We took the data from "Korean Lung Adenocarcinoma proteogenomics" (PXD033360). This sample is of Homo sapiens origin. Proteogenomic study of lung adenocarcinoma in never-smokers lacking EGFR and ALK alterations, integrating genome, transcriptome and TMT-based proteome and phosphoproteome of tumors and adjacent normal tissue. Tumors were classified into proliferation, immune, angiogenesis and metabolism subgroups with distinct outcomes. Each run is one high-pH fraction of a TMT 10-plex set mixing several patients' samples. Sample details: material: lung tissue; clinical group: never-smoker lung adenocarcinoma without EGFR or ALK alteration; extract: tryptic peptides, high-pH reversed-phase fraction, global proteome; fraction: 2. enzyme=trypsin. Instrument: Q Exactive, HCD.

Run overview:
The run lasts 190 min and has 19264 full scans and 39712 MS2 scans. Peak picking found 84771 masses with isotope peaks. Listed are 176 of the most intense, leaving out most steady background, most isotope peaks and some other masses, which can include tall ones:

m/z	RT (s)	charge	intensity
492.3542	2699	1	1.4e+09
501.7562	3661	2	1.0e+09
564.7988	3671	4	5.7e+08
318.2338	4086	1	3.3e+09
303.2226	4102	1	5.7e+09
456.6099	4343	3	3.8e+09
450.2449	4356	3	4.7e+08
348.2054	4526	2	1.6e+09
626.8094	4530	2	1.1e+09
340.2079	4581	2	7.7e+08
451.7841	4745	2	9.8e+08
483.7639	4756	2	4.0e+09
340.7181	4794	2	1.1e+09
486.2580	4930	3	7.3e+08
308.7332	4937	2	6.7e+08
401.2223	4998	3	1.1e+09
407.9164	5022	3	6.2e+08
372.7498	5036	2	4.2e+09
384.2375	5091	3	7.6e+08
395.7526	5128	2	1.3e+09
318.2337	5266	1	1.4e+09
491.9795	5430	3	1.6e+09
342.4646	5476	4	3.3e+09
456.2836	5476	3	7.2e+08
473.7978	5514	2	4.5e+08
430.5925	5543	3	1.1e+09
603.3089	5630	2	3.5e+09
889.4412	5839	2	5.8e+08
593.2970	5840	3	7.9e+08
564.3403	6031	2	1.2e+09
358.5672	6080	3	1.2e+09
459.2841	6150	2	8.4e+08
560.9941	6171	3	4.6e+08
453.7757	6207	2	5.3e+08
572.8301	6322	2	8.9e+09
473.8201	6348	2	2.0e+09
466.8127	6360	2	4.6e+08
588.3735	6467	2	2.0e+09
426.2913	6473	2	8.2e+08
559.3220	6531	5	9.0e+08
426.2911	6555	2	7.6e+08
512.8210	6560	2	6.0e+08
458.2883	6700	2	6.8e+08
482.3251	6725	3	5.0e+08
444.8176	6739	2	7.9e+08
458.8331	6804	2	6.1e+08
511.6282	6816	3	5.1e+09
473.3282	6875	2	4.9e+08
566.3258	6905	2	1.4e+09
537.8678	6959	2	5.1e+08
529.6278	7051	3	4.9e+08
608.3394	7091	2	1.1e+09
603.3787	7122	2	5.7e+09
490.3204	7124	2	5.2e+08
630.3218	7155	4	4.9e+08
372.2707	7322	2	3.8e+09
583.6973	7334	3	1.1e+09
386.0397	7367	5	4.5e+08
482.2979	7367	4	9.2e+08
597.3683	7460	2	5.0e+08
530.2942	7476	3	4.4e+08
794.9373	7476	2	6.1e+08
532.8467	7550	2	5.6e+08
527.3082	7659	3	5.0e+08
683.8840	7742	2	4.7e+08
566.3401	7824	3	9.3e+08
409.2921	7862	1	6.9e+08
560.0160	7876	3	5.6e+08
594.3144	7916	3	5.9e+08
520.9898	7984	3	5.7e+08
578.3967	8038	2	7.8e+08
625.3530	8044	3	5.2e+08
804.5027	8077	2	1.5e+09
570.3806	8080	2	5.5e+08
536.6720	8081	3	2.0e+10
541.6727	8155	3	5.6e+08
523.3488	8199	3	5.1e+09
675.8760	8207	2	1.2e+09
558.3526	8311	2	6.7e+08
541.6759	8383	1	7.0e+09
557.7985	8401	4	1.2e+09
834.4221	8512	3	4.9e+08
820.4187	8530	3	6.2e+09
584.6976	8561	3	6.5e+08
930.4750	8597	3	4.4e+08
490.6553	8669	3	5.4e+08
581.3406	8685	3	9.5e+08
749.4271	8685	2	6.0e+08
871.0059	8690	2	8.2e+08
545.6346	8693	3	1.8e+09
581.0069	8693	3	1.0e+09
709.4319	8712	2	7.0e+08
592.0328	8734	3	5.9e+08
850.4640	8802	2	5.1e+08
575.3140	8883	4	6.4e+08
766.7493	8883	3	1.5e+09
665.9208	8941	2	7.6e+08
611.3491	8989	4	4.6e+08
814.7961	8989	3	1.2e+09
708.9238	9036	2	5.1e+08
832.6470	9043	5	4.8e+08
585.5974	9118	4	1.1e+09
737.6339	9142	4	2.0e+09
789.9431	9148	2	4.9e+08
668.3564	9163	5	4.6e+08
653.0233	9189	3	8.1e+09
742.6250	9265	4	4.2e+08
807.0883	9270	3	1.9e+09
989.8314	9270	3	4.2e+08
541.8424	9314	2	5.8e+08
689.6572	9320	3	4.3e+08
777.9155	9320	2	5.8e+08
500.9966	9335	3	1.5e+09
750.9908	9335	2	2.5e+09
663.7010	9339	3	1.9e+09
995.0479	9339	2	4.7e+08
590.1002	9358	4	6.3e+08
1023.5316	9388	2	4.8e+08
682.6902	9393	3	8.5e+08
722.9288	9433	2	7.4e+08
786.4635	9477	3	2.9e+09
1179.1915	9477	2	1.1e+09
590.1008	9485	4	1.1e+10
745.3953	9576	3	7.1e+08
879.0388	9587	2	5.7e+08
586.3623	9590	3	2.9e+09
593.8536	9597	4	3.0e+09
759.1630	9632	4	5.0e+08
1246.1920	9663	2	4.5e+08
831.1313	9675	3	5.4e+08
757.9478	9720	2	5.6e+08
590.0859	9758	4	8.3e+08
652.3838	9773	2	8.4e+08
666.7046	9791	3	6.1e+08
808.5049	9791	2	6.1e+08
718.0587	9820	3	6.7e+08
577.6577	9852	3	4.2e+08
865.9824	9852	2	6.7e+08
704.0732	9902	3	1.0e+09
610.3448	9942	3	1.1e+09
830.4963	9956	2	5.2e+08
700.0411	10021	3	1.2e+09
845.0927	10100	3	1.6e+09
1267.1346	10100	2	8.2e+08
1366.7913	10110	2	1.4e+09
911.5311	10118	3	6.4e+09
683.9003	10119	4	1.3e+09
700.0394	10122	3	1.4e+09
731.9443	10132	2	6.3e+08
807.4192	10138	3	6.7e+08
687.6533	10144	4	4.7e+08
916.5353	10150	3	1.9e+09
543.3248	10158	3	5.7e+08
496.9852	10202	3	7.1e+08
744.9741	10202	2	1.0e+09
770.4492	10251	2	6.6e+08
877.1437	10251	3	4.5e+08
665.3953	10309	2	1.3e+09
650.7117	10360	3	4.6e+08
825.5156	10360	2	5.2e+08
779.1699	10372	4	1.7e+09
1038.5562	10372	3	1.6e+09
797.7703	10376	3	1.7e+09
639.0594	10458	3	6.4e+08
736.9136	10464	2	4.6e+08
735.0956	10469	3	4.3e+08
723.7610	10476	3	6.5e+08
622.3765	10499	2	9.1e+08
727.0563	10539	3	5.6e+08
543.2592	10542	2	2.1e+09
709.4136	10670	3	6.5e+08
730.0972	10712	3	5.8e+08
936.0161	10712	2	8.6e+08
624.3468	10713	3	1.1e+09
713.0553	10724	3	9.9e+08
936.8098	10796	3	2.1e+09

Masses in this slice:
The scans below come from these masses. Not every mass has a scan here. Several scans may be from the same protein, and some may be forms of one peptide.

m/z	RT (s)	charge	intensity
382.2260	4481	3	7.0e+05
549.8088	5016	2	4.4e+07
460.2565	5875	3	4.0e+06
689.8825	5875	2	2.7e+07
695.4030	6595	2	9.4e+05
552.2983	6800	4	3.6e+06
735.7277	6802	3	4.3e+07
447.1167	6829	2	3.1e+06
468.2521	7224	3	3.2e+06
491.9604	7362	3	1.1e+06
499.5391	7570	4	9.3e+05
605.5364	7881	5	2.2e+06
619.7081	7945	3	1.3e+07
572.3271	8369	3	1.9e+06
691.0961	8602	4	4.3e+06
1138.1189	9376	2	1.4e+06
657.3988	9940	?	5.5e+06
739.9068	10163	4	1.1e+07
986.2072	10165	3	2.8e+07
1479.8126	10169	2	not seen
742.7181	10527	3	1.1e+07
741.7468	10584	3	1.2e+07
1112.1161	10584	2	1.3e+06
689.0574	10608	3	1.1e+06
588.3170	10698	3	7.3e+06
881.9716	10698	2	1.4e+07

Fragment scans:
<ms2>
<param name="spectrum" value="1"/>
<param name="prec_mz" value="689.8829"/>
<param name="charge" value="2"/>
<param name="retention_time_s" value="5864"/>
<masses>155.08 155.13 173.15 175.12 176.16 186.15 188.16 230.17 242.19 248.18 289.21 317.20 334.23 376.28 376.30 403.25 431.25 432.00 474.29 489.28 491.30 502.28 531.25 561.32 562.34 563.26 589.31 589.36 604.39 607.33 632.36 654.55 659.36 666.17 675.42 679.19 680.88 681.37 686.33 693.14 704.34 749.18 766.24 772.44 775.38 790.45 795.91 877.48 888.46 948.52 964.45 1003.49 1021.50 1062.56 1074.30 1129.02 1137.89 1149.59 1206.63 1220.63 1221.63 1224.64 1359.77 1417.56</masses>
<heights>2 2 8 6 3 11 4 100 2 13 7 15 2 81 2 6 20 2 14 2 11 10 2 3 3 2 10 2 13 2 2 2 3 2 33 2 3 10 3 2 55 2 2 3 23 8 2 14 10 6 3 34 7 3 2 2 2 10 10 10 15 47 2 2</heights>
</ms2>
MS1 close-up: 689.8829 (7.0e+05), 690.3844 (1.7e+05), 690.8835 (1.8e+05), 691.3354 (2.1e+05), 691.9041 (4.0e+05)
Peptide call: (+229.16)-SNASDALDK(+229.16)
Assignment confidence: 99%
Could also be: none close
Peaks accounted for: 230.17 cleaved tag; 289.21 a1; 317.20 b1; 376.28 y1; 403.25 a2; 431.25 b2; 474.29 a3; 491.30 y2; 502.28 b3; 561.32 a4; 589.31 b4; 604.39 y3; 675.42 y4; 680.88 prec-H2O(2+); 681.37 prec-NH3(2+); 686.33 b5-H2O; 704.34 b5; 772.44 y5-H2O; 775.38 b6; 790.45 y5; 877.48 y6; 888.46 b7; 948.52 y7; 1003.49 b8; 1062.56 y8

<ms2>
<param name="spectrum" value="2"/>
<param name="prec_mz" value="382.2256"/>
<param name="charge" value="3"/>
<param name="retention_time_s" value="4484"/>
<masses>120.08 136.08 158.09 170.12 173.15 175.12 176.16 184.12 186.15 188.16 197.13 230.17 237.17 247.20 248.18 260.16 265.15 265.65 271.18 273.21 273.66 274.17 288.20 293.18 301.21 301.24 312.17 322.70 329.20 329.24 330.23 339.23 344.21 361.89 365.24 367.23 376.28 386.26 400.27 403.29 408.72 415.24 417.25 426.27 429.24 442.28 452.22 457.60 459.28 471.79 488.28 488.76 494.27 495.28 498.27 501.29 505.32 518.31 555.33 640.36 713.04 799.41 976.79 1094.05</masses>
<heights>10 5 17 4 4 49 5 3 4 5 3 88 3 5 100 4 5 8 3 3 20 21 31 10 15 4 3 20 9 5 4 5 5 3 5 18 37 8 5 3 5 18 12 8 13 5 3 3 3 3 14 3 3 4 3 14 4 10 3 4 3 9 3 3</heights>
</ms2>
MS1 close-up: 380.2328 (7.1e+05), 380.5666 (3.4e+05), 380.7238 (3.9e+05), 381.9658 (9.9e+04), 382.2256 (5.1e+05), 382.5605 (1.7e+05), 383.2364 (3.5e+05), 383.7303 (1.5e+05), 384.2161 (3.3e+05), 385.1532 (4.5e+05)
Peptide call: (+229.16)-VGDRAELR
Assignment confidence: 99%
Could also be: none close
Peaks accounted for: 158.09 y1-NH3; 175.12 y1; 230.17 cleaved tag; 271.18 y2-NH3; 288.20 y2; 301.24 a1; 322.70 y5(2+); 329.20 b4(2+); 329.24 b1; 386.26 b2; 408.72 y7(2+); 417.25 y3; 429.24 b6(2+); 488.28 y4; 501.29 b3; 640.36 b4-NH3; 799.41 y7-NH3

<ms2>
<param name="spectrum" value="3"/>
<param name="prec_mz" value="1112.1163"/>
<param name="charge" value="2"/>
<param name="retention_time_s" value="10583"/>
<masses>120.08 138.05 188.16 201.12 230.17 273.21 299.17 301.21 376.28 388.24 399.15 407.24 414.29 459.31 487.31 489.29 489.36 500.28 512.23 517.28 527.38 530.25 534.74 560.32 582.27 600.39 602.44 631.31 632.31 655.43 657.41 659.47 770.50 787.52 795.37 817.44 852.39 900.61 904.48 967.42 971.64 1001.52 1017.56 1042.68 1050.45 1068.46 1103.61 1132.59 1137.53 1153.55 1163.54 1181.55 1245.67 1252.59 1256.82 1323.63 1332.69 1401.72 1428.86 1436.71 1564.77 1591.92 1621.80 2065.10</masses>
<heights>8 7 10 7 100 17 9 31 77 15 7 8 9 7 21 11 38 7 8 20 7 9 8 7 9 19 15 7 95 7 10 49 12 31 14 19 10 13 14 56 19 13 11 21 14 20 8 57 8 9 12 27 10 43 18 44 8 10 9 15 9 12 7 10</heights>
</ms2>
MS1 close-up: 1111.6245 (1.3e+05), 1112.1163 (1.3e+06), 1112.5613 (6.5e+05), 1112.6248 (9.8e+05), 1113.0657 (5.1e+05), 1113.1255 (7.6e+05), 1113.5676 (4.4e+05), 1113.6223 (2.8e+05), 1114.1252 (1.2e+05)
Peptide call: (+229.16)-ASEDYGDTLAAIQGLLK(+229.16)
Assignment confidence: 99%
Could also be: none close
Peaks accounted for: 230.17 cleaved tag; 273.21 a1; 299.17 int. IQG; 301.21 b1; 376.28 y1; 388.24 b2; 489.29 a3; 489.36 y2; 517.28 b3; 602.44 y3; 632.31 b4; 659.47 y4; 770.50 y5-NH3; 787.52 y5; 795.37 b5; 852.39 b6; 900.61 y6; 967.42 b7; 971.64 y7; 1042.68 y8; 1050.45 b8-H2O; 1068.46 b8; 1103.61 prec-NH3(2+); 1153.55 a9; 1163.54 b9-H2O; 1181.55 b9; 1252.59 b10; 1256.82 y10; 1323.63 b11; 1428.86 y12; 1436.71 b12; 1564.77 b13; 1591.92 y13; 1621.80 b14

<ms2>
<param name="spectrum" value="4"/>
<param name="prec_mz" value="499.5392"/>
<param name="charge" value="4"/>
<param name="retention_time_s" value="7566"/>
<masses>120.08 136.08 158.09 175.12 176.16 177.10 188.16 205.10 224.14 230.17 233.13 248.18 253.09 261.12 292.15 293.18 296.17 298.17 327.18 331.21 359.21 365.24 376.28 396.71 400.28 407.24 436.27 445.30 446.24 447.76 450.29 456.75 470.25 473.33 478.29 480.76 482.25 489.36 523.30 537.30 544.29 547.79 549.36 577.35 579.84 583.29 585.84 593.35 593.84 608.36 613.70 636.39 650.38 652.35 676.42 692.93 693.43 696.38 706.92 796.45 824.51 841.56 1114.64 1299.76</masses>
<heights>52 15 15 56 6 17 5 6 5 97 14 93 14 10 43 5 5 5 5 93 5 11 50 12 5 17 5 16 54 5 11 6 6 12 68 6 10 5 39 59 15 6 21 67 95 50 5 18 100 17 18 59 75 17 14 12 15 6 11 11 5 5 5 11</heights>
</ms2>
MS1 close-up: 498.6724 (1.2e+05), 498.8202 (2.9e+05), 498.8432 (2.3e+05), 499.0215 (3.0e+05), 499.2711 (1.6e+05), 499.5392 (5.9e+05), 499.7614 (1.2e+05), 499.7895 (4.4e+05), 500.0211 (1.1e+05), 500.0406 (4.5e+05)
Peptide call: (+229.16)-EQGLRPYLLIHDGVR
Assignment confidence: 99%
Could also be: none close
Peaks accounted for: 136.08 imm. Y; 158.09 y1-NH3; 175.12 y1; 230.17 cleaved tag; 292.15 y5(2+); 331.21 y3; 359.21 b1; 407.24 b5(2+); 446.24 y4; 470.25 b2-NH3; 537.30 b7(2+); 544.29 b3; 583.29 y5; 593.84 b8(2+); 650.38 b9(2+); 696.38 y6; 706.92 b10(2+); 796.45 b5-NH3; 1299.76 b9

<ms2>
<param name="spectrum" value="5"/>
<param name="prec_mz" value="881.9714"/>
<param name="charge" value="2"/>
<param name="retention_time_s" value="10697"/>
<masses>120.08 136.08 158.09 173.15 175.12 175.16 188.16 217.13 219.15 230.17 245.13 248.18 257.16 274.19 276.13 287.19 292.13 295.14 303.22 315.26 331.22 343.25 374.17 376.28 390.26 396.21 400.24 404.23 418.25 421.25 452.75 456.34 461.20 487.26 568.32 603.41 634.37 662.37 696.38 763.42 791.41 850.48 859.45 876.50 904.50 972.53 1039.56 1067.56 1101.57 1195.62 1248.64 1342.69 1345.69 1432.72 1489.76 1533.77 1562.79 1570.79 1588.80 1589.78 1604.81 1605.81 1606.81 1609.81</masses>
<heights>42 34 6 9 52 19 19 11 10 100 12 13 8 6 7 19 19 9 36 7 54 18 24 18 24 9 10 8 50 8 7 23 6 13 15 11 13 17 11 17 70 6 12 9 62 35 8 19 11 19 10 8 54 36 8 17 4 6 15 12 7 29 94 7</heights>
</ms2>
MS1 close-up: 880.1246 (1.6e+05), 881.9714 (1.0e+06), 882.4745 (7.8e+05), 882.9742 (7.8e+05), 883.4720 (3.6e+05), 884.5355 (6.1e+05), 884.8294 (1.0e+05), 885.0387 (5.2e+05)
Peptide call: (+229.16)-TSPFELYQFFVR
Assignment confidence: 99%
Could also be: none close
Peaks accounted for: 120.08 imm. F; 136.08 imm. Y; 158.09 y1-NH3; 175.12 y1; 217.13 int. PF-CO; 230.17 cleaved tag; 245.13 int. PF; 257.16 y2-NH3; 274.19 y2; 276.13 int. QF; 292.13 int. YQ; 295.14 int. FF; 303.22 a1; 331.22 b1; 374.17 int. PFE; 390.26 a2; 400.24 b2-H2O; 404.23 y3-NH3; 418.25 b2; 421.25 y3; 461.20 int. SPFE; 487.26 int. PFEL; 568.32 y4; 634.37 a4; 662.37 b4; 696.38 y5; 763.42 a5; 791.41 b5; 859.45 y6; 876.50 a6; 904.50 b6; 972.53 y7; 1039.56 a7; 1067.56 b7; 1101.57 y8; 1195.62 b8; 1248.64 y9; 1342.69 b9; 1345.69 y10; 1432.72 y11; 1489.76 b10

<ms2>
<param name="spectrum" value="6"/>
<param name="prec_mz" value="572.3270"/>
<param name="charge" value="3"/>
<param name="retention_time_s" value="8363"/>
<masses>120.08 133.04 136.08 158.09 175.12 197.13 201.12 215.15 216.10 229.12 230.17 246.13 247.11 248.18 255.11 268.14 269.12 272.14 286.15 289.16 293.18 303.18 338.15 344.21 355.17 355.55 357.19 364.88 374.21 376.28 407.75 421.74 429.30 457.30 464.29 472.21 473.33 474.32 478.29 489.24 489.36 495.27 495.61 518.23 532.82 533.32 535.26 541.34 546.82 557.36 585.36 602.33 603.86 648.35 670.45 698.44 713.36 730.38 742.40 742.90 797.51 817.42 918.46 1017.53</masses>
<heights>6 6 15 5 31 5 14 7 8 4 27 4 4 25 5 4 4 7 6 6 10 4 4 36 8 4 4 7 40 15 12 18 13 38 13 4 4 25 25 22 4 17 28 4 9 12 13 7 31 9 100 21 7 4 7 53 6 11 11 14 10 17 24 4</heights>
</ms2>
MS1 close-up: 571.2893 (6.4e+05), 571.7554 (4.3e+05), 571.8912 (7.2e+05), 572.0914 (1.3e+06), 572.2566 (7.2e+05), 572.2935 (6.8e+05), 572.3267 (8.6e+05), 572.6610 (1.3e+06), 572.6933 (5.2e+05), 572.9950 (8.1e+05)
Peptide call: (+229.16)-NIQLVTSQIDAQR
Assignment confidence: 99%
Could also be: none close
Peaks accounted for: 158.09 y1-NH3; 175.12 y1; 201.12 int. VT; 216.10 int. SQ; 229.12 int. ID; 230.17 cleaved tag; 286.15 y2-NH3; 303.18 y2; 344.21 b1; 357.19 y3-NH3; 374.21 y3; 429.30 a2; 457.30 b2; 472.21 y4-NH3; 489.24 y4; 557.36 a3; 585.36 b3; 602.33 y5; 670.45 a4; 698.44 b4; 713.36 y6-NH3; 730.38 y6; 797.51 b5; 817.42 y7; 918.46 y8; 1017.53 y9

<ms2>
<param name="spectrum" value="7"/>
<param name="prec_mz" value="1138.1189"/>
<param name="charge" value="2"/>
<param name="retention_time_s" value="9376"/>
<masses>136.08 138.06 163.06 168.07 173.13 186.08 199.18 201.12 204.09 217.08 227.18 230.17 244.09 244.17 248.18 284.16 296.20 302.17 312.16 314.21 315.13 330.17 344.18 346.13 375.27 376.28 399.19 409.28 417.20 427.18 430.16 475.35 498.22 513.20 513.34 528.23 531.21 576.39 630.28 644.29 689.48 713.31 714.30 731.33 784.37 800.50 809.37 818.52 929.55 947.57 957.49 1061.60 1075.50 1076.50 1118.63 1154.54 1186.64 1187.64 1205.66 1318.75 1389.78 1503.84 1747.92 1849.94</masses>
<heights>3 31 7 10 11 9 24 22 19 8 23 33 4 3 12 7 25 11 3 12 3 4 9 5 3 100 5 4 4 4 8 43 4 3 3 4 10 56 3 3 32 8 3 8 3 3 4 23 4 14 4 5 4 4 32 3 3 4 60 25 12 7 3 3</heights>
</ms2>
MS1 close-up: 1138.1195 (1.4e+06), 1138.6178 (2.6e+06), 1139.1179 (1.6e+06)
Peptide call: LISLTDENALSGNEELTVK(+229.16)
Assignment confidence: 99%
Could also be: none close
Peaks accounted for: 173.13 int. IS-CO; 199.18 a2; 201.12 int. IS; 217.08 int. TD; 227.18 b2; 230.17 cleaved tag; 244.09 int. EN; 284.16 int. SLT-H2O; 296.20 b3-H2O; 302.17 int. SLT; 312.16 int. LTD-H2O; 314.21 b3; 315.13 int. ENA; 330.17 int. LTD; 344.18 int. ELT; 346.13 int. TDE; 376.28 y1; 409.28 b4-H2O; 417.20 int. SLTD; 430.16 int. DENA; 475.35 y2; 576.39 y3; 689.48 y4; 800.50 y5-H2O; 818.52 y5; 929.55 y6-H2O; 947.57 y6; 957.49 b9; 1061.60 y7; 1118.63 y8; 1187.64 y9-H2O; 1205.66 y9; 1318.75 y10; 1389.78 y11

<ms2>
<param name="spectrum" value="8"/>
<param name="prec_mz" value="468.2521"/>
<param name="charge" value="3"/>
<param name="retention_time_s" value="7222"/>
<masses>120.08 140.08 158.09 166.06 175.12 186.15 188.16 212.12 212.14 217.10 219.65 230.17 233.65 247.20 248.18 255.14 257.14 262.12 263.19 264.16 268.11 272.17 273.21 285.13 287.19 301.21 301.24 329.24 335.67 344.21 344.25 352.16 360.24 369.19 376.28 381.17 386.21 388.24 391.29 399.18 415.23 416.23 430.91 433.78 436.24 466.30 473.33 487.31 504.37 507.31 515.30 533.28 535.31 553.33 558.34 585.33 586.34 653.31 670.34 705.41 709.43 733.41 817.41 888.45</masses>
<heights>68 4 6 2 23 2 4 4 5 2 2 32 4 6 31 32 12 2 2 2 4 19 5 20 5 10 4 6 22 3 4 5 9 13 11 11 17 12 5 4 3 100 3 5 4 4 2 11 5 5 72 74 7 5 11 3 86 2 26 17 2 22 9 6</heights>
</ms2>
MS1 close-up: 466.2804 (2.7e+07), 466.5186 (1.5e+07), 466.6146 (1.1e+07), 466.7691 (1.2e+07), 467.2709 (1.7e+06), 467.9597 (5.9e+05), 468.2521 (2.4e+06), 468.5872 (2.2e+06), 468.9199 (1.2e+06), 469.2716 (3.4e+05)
Peptide call: (+229.16)-ADVAFHFNPR
Assignment confidence: 99%
Could also be: none close
Peaks accounted for: 120.08 imm. F; 158.09 y1-NH3; 175.12 y1; 230.17 cleaved tag; 255.14 y2-NH3; 257.14 int. FH-CO; 262.12 int. FN; 272.17 y2; 273.21 a1; 285.13 int. FH; 301.21 b1; 335.67 y5(2+); 369.19 y3-NH3; 386.21 y3; 388.24 a2; 399.18 int. HFN; 416.23 b2; 487.31 a3; 515.30 b3; 533.28 y4; 558.34 a4; 586.34 b4; 653.31 y5-NH3; 670.34 y5; 705.41 a5; 733.41 b5; 817.41 y6; 888.45 y7

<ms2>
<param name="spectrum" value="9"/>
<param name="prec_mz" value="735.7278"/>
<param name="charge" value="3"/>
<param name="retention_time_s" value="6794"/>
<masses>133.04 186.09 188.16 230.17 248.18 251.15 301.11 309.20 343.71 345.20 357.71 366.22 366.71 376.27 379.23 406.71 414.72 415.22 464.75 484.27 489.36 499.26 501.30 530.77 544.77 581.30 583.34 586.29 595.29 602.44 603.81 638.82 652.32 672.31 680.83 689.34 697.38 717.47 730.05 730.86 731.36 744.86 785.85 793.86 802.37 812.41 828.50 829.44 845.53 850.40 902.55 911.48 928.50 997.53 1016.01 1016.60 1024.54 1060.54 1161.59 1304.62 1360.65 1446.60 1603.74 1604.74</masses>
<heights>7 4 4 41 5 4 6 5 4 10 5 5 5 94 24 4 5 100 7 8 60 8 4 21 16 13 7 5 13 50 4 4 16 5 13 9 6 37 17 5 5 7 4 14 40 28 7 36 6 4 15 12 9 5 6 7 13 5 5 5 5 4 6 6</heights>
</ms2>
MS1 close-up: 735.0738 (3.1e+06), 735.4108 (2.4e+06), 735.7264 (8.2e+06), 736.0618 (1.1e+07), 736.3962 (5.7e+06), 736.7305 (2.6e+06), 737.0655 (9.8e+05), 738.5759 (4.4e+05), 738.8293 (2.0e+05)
Peptide call: (+229.16)-DRVNDVC(+57.02)TNGQDLIK(+229.16)
Assignment confidence: 99%
Could also be: none close
Peaks accounted for: 133.04 imm. C(cam); 186.09 int. GQ; 230.17 cleaved tag; 251.15 b2(2+); 301.11 int. GQD; 345.20 b1; 357.71 b4(2+); 376.27 y1; 406.71 b5-NH3(2+); 415.22 b5(2+); 464.75 b6(2+); 484.27 b2-NH3; 489.36 y2; 501.30 b2; 544.77 b7(2+); 583.34 b3-NH3; 586.29 b8-H2O(2+); 595.29 b8(2+); 602.44 y3; 652.32 b9(2+); 672.31 b10-NH3(2+); 680.83 b10(2+); 697.38 b4-NH3; 717.47 y4; 730.05 prec-NH3(3+); 744.86 b11(2+); 793.86 b12-NH3(2+); 802.37 b12(2+); 812.41 b5-NH3; 828.50 y5-NH3; 829.44 b5; 845.53 y5; 850.40 b13-NH3(2+); 902.55 y6; 911.48 b6-NH3; 928.50 b6; 1016.60 y7; 1360.65 b10; 1603.74 b12; 1604.74 b12 M+1

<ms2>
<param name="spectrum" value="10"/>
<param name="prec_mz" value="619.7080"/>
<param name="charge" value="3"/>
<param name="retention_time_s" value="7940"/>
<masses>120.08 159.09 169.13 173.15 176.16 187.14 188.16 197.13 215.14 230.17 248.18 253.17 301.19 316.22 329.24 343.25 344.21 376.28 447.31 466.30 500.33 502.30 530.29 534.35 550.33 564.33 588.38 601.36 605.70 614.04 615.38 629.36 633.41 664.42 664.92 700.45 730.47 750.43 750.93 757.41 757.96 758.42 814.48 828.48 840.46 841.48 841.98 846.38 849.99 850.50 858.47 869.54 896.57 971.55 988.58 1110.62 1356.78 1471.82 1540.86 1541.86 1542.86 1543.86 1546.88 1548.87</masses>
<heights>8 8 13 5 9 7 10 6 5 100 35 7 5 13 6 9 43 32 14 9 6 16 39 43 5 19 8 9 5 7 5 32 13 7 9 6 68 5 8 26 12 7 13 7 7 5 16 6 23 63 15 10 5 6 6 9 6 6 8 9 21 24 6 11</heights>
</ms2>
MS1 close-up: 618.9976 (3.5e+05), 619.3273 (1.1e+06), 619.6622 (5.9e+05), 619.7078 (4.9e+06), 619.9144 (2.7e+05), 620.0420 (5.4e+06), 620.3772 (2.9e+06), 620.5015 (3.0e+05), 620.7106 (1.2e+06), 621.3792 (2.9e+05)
Peptide call: (+229.16)-NWVQTLRPVSAK(+229.16)
Assignment confidence: 99%
Could also be: none close
Peaks accounted for: 159.09 imm. W; 169.13 int. PV-CO; 187.14 int. TL-CO; 197.13 int. PV; 215.14 int. TL; 230.17 cleaved tag; 316.22 a1; 344.21 b1; 376.28 y1; 447.31 y2; 500.33 y7(2+); 502.30 a2; 530.29 b2; 534.35 y3; 564.33 b7(2+); 601.36 a3; 614.04 prec-NH3(3+); 629.36 b3; 633.41 y4; 664.42 y10(2+); 664.92 y10(2+) M+1; 730.47 y5; 840.46 b5-H2O; 858.47 b5; 869.54 y6-NH3; 971.55 b6; 1110.62 b7-NH3

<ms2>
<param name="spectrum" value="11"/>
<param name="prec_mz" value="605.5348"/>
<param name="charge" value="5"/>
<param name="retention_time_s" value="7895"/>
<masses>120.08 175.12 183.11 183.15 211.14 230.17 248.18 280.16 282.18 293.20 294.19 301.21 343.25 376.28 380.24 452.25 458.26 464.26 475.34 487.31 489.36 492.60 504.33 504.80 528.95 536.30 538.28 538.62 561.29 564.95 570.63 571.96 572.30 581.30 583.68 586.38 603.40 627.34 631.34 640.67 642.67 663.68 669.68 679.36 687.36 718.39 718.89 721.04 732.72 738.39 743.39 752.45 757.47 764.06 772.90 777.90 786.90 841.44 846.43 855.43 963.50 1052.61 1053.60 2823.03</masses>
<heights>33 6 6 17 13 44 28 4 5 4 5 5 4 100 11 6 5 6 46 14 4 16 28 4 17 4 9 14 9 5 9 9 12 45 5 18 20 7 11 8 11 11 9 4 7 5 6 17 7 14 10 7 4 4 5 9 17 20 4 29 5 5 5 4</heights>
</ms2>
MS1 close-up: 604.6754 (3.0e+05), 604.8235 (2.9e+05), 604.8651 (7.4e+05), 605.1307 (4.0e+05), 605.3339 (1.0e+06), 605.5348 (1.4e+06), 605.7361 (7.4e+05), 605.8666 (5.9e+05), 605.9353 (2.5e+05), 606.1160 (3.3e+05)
Peptide call: (+229.16)-ALC(+57.02)AEADRLQQSHPLSATQIQVK(+229.16) isolated at M+1
Assignment confidence: 85%
Could also be: none close
Peaks accounted for: 230.17 cleaved tag; 301.21 b1; 376.28 y1; 475.34 y2; 570.63 b13(3+); 586.38 y3-NH3; 603.40 y3; 640.67 b15(3+); 669.68 b16(3+); 679.36 b10(2+); 743.39 b11(2+); 777.90 b12-H2O(2+); 786.90 b12(2+); 846.43 b13-H2O(2+); 855.43 b13(2+)

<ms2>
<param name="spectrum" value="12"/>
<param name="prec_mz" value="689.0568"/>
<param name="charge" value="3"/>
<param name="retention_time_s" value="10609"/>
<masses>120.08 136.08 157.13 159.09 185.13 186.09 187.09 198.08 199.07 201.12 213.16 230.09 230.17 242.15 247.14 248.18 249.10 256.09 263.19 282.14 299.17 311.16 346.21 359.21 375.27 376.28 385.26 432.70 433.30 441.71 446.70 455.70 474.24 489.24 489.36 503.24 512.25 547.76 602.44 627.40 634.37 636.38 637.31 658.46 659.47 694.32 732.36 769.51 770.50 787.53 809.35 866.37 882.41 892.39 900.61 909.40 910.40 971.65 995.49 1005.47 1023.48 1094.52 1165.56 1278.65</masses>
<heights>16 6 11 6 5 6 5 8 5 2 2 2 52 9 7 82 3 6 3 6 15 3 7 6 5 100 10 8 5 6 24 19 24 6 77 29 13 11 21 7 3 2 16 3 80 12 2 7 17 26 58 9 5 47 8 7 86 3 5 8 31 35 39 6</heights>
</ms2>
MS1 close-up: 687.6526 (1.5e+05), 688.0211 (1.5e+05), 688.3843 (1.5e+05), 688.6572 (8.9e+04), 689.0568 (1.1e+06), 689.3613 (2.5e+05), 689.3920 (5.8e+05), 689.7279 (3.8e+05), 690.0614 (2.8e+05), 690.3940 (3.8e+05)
Against scan 3, this peptide measures about 158.07 Da lighter. The peaks in common include that scan's y1, y2, y3, y4, y5, y6 and y7. Shifted by that mass: that scan's b3 to 359.21 (b1 here), b4 to 474.24 (b2 here), b5 to 637.31 (b3 here), b6 to 694.32 (b4 here), b7 to 809.35 (b5 here).
Peptide call: (+229.16)-EDYGDTLAAIQGLLK(+229.16)
Assignment confidence: 99%
Could also be: none close
Peaks accounted for: 136.08 imm. Y; 157.13 int. LA-CO; 185.13 int. LA; 186.09 int. QG; 230.17 cleaved tag; 242.15 int. IQ; 299.17 int. IQG; 359.21 b1; 376.28 y1; 474.24 b2; 489.36 y2; 602.44 y3; 637.31 b3; 659.47 y4; 694.32 b4; 770.50 y5-NH3; 787.53 y5; 809.35 b5; 882.41 a6; 892.39 b6-H2O; 900.61 y6; 910.40 b6; 971.65 y7; 995.49 a7; 1005.47 b7-H2O; 1023.48 b7; 1094.52 b8; 1165.56 b9; 1278.65 b10

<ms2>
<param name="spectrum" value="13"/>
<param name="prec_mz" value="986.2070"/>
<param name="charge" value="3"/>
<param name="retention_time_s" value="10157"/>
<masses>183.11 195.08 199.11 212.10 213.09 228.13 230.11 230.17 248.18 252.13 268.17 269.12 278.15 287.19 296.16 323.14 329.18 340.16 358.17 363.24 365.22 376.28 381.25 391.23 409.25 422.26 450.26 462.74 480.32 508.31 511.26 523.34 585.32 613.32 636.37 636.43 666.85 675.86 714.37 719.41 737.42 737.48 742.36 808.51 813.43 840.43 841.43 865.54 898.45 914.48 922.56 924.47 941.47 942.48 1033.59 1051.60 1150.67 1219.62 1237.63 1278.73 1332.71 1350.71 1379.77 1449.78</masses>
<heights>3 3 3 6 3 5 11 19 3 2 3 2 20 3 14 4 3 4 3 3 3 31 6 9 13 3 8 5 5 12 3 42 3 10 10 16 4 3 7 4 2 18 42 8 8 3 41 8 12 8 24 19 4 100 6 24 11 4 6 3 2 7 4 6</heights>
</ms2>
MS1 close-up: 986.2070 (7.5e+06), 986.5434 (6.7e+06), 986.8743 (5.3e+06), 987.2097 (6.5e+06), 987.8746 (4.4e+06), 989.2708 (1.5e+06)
Peptide call: (+229.16)-GYYEVTPPTLVQTQVEGGATLFK(+229.16)
Assignment confidence: 99%
Could also be: none close
Peaks accounted for: 199.11 int. TP; 212.10 int. QT-H2O; 228.13 int. VQ; 230.11 int. QT; 230.17 cleaved tag; 278.15 int. TPP-H2O; 287.19 b1; 296.16 int. TPP; 329.18 int. VQT; 340.16 int. QTQ-H2O; 358.17 int. QTQ; 376.28 y1; 409.25 int. PPTL; 422.26 a2; 450.26 b2; 508.31 int. PPTLV; 523.34 y2; 585.32 a3; 613.32 b3; 636.37 int. PPTLVQ; 636.43 y3; 714.37 a4; 737.48 y4; 742.36 b4; 808.51 y5; 813.43 a5; 841.43 b5; 914.48 a6; 922.56 y7; 924.47 b6-H2O; 942.48 b6; 1033.59 y8-H2O; 1051.60 y8; 1150.67 y9; 1219.62 b9-H2O; 1237.63 b9; 1278.73 y10; 1332.71 b10-H2O; 1350.71 b10; 1379.77 y11; 1449.78 b11

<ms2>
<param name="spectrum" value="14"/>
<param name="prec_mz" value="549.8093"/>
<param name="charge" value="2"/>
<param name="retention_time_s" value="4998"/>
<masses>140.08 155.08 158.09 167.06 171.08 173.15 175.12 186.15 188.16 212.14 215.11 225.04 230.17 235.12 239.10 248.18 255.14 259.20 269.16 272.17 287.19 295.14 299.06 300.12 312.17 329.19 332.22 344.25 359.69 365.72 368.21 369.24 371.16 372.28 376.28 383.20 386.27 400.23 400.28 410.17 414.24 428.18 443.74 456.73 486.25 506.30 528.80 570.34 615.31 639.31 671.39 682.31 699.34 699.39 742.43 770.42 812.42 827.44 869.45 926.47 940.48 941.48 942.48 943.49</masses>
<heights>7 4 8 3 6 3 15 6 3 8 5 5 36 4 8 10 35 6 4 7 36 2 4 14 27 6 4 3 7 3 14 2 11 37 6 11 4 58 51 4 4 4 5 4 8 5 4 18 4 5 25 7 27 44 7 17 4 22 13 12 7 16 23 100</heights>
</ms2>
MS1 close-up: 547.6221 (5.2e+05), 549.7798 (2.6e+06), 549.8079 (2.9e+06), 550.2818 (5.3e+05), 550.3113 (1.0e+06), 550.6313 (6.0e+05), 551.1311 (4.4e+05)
Peptide call: (+229.16)-GLP(+15.99)GEAGPR
Assignment confidence: 75%
Could also be: none close
Peaks accounted for: 155.08 int. GP; 158.09 y1-NH3; 171.08 int. P(+15.99)G; 175.12 y1; 230.17 cleaved tag; 255.14 y2-NH3; 259.20 a1; 272.17 y2; 287.19 b1; 300.12 int. P(+15.99)GE; 312.17 y3-NH3; 329.19 y3; 371.16 int. P(+15.99)GEA; 372.28 a2; 383.20 y4-NH3; 400.23 y4; 400.28 b2; 428.18 int. P(+15.99)GEAG; 570.34 b4; 671.39 a5; 682.31 y7-NH3; 699.34 y7; 699.39 b5; 742.43 a6; 770.42 b6; 812.42 y8; 827.44 b7

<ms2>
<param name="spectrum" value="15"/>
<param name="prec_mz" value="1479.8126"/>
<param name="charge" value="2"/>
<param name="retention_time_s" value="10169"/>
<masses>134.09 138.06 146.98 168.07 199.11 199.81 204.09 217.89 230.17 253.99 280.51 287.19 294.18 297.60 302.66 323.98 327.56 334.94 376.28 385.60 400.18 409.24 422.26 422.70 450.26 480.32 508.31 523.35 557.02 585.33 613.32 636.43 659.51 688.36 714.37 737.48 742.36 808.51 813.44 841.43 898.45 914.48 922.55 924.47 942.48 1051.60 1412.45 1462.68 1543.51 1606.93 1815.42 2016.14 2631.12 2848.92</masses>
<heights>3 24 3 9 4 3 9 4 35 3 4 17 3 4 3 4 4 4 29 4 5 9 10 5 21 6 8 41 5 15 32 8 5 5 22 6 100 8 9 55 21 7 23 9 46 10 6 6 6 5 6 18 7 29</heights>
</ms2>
Peptide call: (+229.16)-GYYEVTPPTLVQTQVEGGATLFK(+229.16) isolated at M+2
Assignment confidence: 98%
Could also be: none close
Peaks accounted for: 199.11 int. TP; 230.17 cleaved tag; 287.19 b1; 376.28 y1; 409.24 int. PPTL; 422.26 a2; 450.26 b2; 508.31 int. PPTLV; 523.35 y2; 585.33 a3; 613.32 b3; 636.43 y3; 714.37 a4; 737.48 y4; 742.36 b4; 808.51 y5; 813.44 a5; 841.43 b5; 914.48 a6; 922.55 y7; 924.47 b6-H2O; 942.48 b6; 1051.60 y8

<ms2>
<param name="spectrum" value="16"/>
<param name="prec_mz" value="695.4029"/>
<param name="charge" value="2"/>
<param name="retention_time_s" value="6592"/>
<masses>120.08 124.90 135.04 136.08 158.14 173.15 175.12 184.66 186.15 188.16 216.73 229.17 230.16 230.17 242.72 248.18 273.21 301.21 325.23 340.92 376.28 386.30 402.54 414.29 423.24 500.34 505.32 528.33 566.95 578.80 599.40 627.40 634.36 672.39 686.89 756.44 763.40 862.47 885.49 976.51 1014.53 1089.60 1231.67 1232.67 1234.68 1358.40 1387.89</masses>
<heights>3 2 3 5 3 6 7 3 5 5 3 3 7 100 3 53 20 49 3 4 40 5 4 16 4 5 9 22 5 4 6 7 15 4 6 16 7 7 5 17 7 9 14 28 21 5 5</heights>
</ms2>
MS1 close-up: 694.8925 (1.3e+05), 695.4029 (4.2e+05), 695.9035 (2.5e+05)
Peptide call: (+229.16)-AINVQ(+0.98)EEK(+229.16)
Assignment confidence: 99%
Could also be: none close
Peaks accounted for: 230.17 cleaved tag; 273.21 a1; 301.21 b1; 376.28 y1; 386.30 a2; 414.29 b2; 500.34 a3; 505.32 y2; 528.33 b3; 599.40 a4; 627.40 b4; 634.36 y3; 686.89 prec-NH3(2+); 756.44 b5; 763.40 y4; 862.47 y5; 885.49 b6; 976.51 y6; 1014.53 b7; 1089.60 y7

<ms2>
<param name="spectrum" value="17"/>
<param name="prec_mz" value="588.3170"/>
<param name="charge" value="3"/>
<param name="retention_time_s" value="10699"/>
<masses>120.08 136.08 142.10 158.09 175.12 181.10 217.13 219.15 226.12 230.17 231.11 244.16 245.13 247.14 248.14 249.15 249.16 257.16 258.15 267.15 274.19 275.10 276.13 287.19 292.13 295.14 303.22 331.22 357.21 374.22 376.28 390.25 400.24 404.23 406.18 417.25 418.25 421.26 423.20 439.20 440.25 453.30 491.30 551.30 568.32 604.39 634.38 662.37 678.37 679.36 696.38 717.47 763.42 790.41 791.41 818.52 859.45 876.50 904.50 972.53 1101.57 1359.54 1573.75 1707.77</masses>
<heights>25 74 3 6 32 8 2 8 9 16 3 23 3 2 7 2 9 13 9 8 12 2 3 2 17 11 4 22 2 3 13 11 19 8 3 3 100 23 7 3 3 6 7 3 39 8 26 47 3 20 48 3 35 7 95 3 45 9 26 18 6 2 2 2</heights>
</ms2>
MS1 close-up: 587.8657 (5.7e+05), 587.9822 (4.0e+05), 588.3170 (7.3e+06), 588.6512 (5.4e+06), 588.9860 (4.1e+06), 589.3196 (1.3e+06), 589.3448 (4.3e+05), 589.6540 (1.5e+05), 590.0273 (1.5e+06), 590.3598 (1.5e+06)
The same neutral mass as scan 5, at another charge and at about the same time. Shared peaks include scan 5's y1, y2, y3, y4, y5, y6, y7 and y8.
Peptide call: (+229.16)-TSPFELYQFFVR
Assignment confidence: 99%
Could also be: none close
Peaks accounted for: 120.08 imm. F; 136.08 imm. Y; 158.09 y1-NH3; 175.12 y1; 217.13 int. PF-CO; 219.15 int. FV-CO; 230.17 cleaved tag; 245.13 int. PF; 247.14 int. FV; 248.14 int. QF-CO; 257.16 y2-NH3; 267.15 int. FF-CO; 274.19 y2; 276.13 int. QF; 292.13 int. YQ; 295.14 int. FF; 303.22 a1; 331.22 b1; 390.25 a2; 400.24 b2-H2O; 404.23 y3-NH3; 418.25 b2; 421.26 y3; 423.20 int. QFF; 439.20 int. YQF; 568.32 y4; 634.38 a4; 662.37 b4; 679.36 y5-NH3; 696.38 y5; 763.42 a5; 791.41 b5; 859.45 y6; 876.50 a6; 904.50 b6; 972.53 y7; 1101.57 y8

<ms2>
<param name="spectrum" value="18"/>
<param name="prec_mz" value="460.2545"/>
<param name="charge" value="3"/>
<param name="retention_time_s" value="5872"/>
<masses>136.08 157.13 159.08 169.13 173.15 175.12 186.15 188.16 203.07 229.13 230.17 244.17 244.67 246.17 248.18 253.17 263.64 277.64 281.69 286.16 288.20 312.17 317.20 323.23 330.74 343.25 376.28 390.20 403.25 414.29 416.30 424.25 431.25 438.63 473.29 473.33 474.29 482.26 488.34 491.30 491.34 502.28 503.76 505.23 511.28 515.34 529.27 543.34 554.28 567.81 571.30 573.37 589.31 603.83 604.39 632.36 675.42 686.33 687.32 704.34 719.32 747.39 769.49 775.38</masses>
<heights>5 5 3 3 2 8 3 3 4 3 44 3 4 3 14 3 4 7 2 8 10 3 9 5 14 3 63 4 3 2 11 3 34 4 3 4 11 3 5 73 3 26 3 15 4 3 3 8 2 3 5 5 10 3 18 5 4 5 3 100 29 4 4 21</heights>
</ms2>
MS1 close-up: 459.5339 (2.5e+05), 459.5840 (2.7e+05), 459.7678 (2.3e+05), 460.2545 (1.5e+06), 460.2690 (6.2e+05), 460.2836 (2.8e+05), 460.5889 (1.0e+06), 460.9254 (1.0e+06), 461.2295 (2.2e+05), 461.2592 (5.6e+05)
Same neutral mass as scan 1, in a different charge state and at about the same time. Shared peaks include scan 1's b3, b4, b5, b6, y1, y2, y3 and y4.
Peptide call: (+229.16)-SNASDALDK(+229.16)
Assignment confidence: 90%
Could also be: none close
Peaks accounted for: 159.08 int. AS; 203.07 int. SD; 230.17 cleaved tag; 317.20 b1; 376.28 y1; 403.25 a2; 431.25 b2; 473.29 y2-H2O; 474.29 a3; 491.30 y2; 502.28 b3; 571.30 b4-H2O; 589.31 b4; 604.39 y3; 675.42 y4; 686.33 b5-H2O; 704.34 b5; 747.39 a6; 775.38 b6

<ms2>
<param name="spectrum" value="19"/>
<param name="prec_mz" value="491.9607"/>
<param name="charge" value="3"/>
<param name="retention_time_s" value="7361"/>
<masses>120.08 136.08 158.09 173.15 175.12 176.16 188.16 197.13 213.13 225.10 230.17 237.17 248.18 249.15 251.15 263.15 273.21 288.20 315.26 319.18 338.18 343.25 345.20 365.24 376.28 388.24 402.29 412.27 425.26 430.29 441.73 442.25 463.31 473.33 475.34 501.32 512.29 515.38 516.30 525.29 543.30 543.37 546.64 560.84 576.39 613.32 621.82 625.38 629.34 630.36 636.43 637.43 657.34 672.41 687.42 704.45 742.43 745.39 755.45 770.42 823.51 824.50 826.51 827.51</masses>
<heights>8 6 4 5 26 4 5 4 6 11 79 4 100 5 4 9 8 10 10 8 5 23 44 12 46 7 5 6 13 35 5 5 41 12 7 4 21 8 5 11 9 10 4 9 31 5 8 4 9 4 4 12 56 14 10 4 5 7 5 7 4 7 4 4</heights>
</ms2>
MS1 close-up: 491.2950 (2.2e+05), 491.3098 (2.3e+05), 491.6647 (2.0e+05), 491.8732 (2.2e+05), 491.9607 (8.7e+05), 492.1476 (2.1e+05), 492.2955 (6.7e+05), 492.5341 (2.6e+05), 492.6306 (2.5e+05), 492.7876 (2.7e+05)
Peptide call: (+229.16)-DPTNIQLSK(+229.16)
Assignment confidence: 99%
Could also be: none close
Peaks accounted for: 230.17 cleaved tag; 345.20 b1; 376.28 y1; 442.25 b2; 463.31 y2; 525.29 b3-H2O; 543.30 b3; 576.39 y3; 657.34 b4; 687.42 y4-NH3; 704.45 y4; 742.43 a5; 770.42 b5

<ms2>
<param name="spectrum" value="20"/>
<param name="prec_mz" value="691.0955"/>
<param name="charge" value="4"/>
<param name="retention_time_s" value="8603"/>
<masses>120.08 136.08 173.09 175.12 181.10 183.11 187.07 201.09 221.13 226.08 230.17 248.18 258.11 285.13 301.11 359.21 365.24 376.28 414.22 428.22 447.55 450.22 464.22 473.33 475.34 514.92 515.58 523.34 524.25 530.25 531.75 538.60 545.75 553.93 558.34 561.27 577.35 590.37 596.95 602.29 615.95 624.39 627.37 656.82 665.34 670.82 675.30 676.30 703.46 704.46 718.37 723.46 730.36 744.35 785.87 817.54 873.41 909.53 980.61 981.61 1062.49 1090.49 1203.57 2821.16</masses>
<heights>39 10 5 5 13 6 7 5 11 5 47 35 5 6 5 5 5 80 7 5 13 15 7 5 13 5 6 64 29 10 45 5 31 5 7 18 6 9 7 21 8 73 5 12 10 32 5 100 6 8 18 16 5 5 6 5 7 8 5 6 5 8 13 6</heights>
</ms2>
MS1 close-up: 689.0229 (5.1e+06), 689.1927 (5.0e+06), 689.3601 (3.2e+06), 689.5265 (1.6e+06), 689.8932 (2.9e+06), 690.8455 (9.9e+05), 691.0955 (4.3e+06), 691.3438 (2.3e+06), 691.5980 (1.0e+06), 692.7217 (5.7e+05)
Peptide call: (+229.16)-ESDDPM(+15.99)AYIHFTAEGEVTFK(+229.16)
Assignment confidence: 90%
Could also be: none close
Peaks accounted for: 120.08 imm. F; 136.08 imm. Y; 173.09 int. TA; 187.07 int. EG; 201.09 int. AE; 230.17 cleaved tag; 258.11 int. AEG; 285.13 int. HF; 359.21 b1; 376.28 y1; 523.34 y2; 561.27 b3; 624.39 y3; 676.30 b4; 723.46 y4; 909.53 y6; 1090.49 b8-CH4SO; 1203.57 b9-CH4SO

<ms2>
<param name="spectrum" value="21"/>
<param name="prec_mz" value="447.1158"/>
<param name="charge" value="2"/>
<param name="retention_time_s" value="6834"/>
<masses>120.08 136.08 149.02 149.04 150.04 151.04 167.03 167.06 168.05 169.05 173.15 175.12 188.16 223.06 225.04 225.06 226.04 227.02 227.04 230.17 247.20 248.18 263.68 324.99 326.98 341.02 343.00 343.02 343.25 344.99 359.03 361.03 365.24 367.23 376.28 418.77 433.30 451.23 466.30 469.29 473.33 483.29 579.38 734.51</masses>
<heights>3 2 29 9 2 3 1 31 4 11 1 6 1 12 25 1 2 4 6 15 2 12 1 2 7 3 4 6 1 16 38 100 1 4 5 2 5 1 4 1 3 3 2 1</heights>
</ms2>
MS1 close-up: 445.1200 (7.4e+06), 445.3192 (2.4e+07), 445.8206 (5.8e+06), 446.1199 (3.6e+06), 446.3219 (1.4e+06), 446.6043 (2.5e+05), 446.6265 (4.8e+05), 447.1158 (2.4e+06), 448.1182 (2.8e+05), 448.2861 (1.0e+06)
Peptide call: no peptide assigned

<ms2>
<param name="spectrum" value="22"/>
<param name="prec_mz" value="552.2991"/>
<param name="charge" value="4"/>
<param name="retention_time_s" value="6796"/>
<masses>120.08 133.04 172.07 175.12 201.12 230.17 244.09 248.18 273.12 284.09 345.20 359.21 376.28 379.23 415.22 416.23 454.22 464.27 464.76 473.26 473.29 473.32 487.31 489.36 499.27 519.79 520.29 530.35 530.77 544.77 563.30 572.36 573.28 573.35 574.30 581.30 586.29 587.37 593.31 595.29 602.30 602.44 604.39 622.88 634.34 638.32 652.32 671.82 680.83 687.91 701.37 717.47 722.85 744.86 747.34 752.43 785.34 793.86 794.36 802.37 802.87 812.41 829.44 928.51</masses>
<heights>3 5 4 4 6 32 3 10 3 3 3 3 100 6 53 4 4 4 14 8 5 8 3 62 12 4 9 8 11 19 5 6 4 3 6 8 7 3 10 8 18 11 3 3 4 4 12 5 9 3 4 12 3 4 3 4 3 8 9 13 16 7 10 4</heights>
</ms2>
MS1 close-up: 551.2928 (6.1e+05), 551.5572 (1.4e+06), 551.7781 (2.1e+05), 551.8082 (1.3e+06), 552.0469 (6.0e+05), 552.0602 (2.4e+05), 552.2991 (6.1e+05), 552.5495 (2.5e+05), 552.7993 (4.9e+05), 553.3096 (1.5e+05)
Peptide call: (+229.16)-DRVNDVC(+57.02)TNGQDLIK(+229.16) isolated at M+1
Assignment confidence: 99%
Could also be: none close
Peaks accounted for: 133.04 imm. C(cam); 172.07 int. NG; 230.17 cleaved tag; 244.09 int. QD; 273.12 int. TNG; 345.20 b1; 376.28 y1; 415.22 b5(2+); 464.76 b6(2+); 489.36 y2; 544.77 b7(2+); 586.29 b8-H2O(2+); 595.29 b8(2+); 602.44 y3; 652.32 b9(2+); 671.82 b10-H2O(2+); 680.83 b10(2+); 717.47 y4; 744.86 b11(2+); 793.86 b12-NH3(2+); 794.36 b12-NH3(2+) M+1; 802.37 b12(2+); 802.87 b12(2+) M+1; 812.41 b5-NH3; 829.44 b5; 928.51 b6

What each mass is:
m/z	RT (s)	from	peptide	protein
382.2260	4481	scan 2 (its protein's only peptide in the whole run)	(+229.16)-VGDRAELR	HTD2 (rests on one peptide)
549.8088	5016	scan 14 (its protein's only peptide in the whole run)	(+229.16)-GLP(+15.99)GEAGPR (uncertain)	COL11A1, if the peptide is right (rests on one peptide)
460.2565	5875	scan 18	(+229.16)-SNASDALDK(+229.16)	HSP90B1 (or a close relative)
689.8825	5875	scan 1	(+229.16)-SNASDALDK(+229.16)	HSP90B1 (or a close relative)
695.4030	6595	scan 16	(+229.16)-AINVQ(+0.98)EEK(+229.16)	SPTAN1
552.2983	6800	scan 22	(+229.16)-DRVNDVC(+57.02)TNGQDLIK(+229.16) isolated at M+1	SPTAN1
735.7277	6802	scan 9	(+229.16)-DRVNDVC(+57.02)TNGQDLIK(+229.16)	SPTAN1
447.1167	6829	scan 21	unassigned	-
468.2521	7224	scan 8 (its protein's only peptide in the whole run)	(+229.16)-ADVAFHFNPR	LGALS8 (rests on one peptide)
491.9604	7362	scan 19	(+229.16)-DPTNIQLSK(+229.16)	a variant or close relative of SPTAN1
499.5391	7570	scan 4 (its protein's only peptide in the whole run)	(+229.16)-EQGLRPYLLIHDGVR	LHPP (rests on one peptide)
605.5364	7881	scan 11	(+229.16)-ALC(+57.02)AEADRLQQSHPLSATQIQVK(+229.16) isolated at M+1	SPTAN1
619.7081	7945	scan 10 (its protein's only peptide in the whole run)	(+229.16)-NWVQTLRPVSAK(+229.16)	TPP2 (rests on one peptide)
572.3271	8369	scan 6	(+229.16)-NIQLVTSQIDAQR	ALYREF
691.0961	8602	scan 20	(+229.16)-ESDDPM(+15.99)AYIHFTAEGEVTFK(+229.16)	HSP90B1
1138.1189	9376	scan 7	LISLTDENALSGNEELTVK(+229.16)	HSP90B1
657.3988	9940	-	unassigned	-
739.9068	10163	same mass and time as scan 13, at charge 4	(+229.16)-GYYEVTPPTLVQTQVEGGATLFK(+229.16)	NARS1
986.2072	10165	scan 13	(+229.16)-GYYEVTPPTLVQTQVEGGATLFK(+229.16)	NARS1
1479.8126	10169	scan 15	(+229.16)-GYYEVTPPTLVQTQVEGGATLFK(+229.16) isolated at M+2	NARS1
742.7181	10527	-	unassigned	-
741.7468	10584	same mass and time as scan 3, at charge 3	(+229.16)-ASEDYGDTLAAIQGLLK(+229.16)	SPTAN1
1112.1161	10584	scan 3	(+229.16)-ASEDYGDTLAAIQGLLK(+229.16)	SPTAN1
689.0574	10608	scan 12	(+229.16)-EDYGDTLAAIQGLLK(+229.16)	SPTAN1
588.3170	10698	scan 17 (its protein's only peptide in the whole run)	(+229.16)-TSPFELYQFFVR	YARS2 (rests on one peptide)
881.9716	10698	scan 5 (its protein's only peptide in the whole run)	(+229.16)-TSPFELYQFFVR	YARS2 (rests on one peptide)

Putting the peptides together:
- Scans 1, 7, 18 and 20: 3 peptides of Endoplasmin (HSP90B1, P14625). These scans cover residues 106-114, 117-135 and 365-384 of its 803 residues. 1 of the peptides could also come from a close relative.
- Scans 3, 9, 11, 12, 16, 19 and 22: 6 peptides of Spectrin alpha chain, non-erythrocytic 1 (SPTAN1, Q13813) or of its close relatives.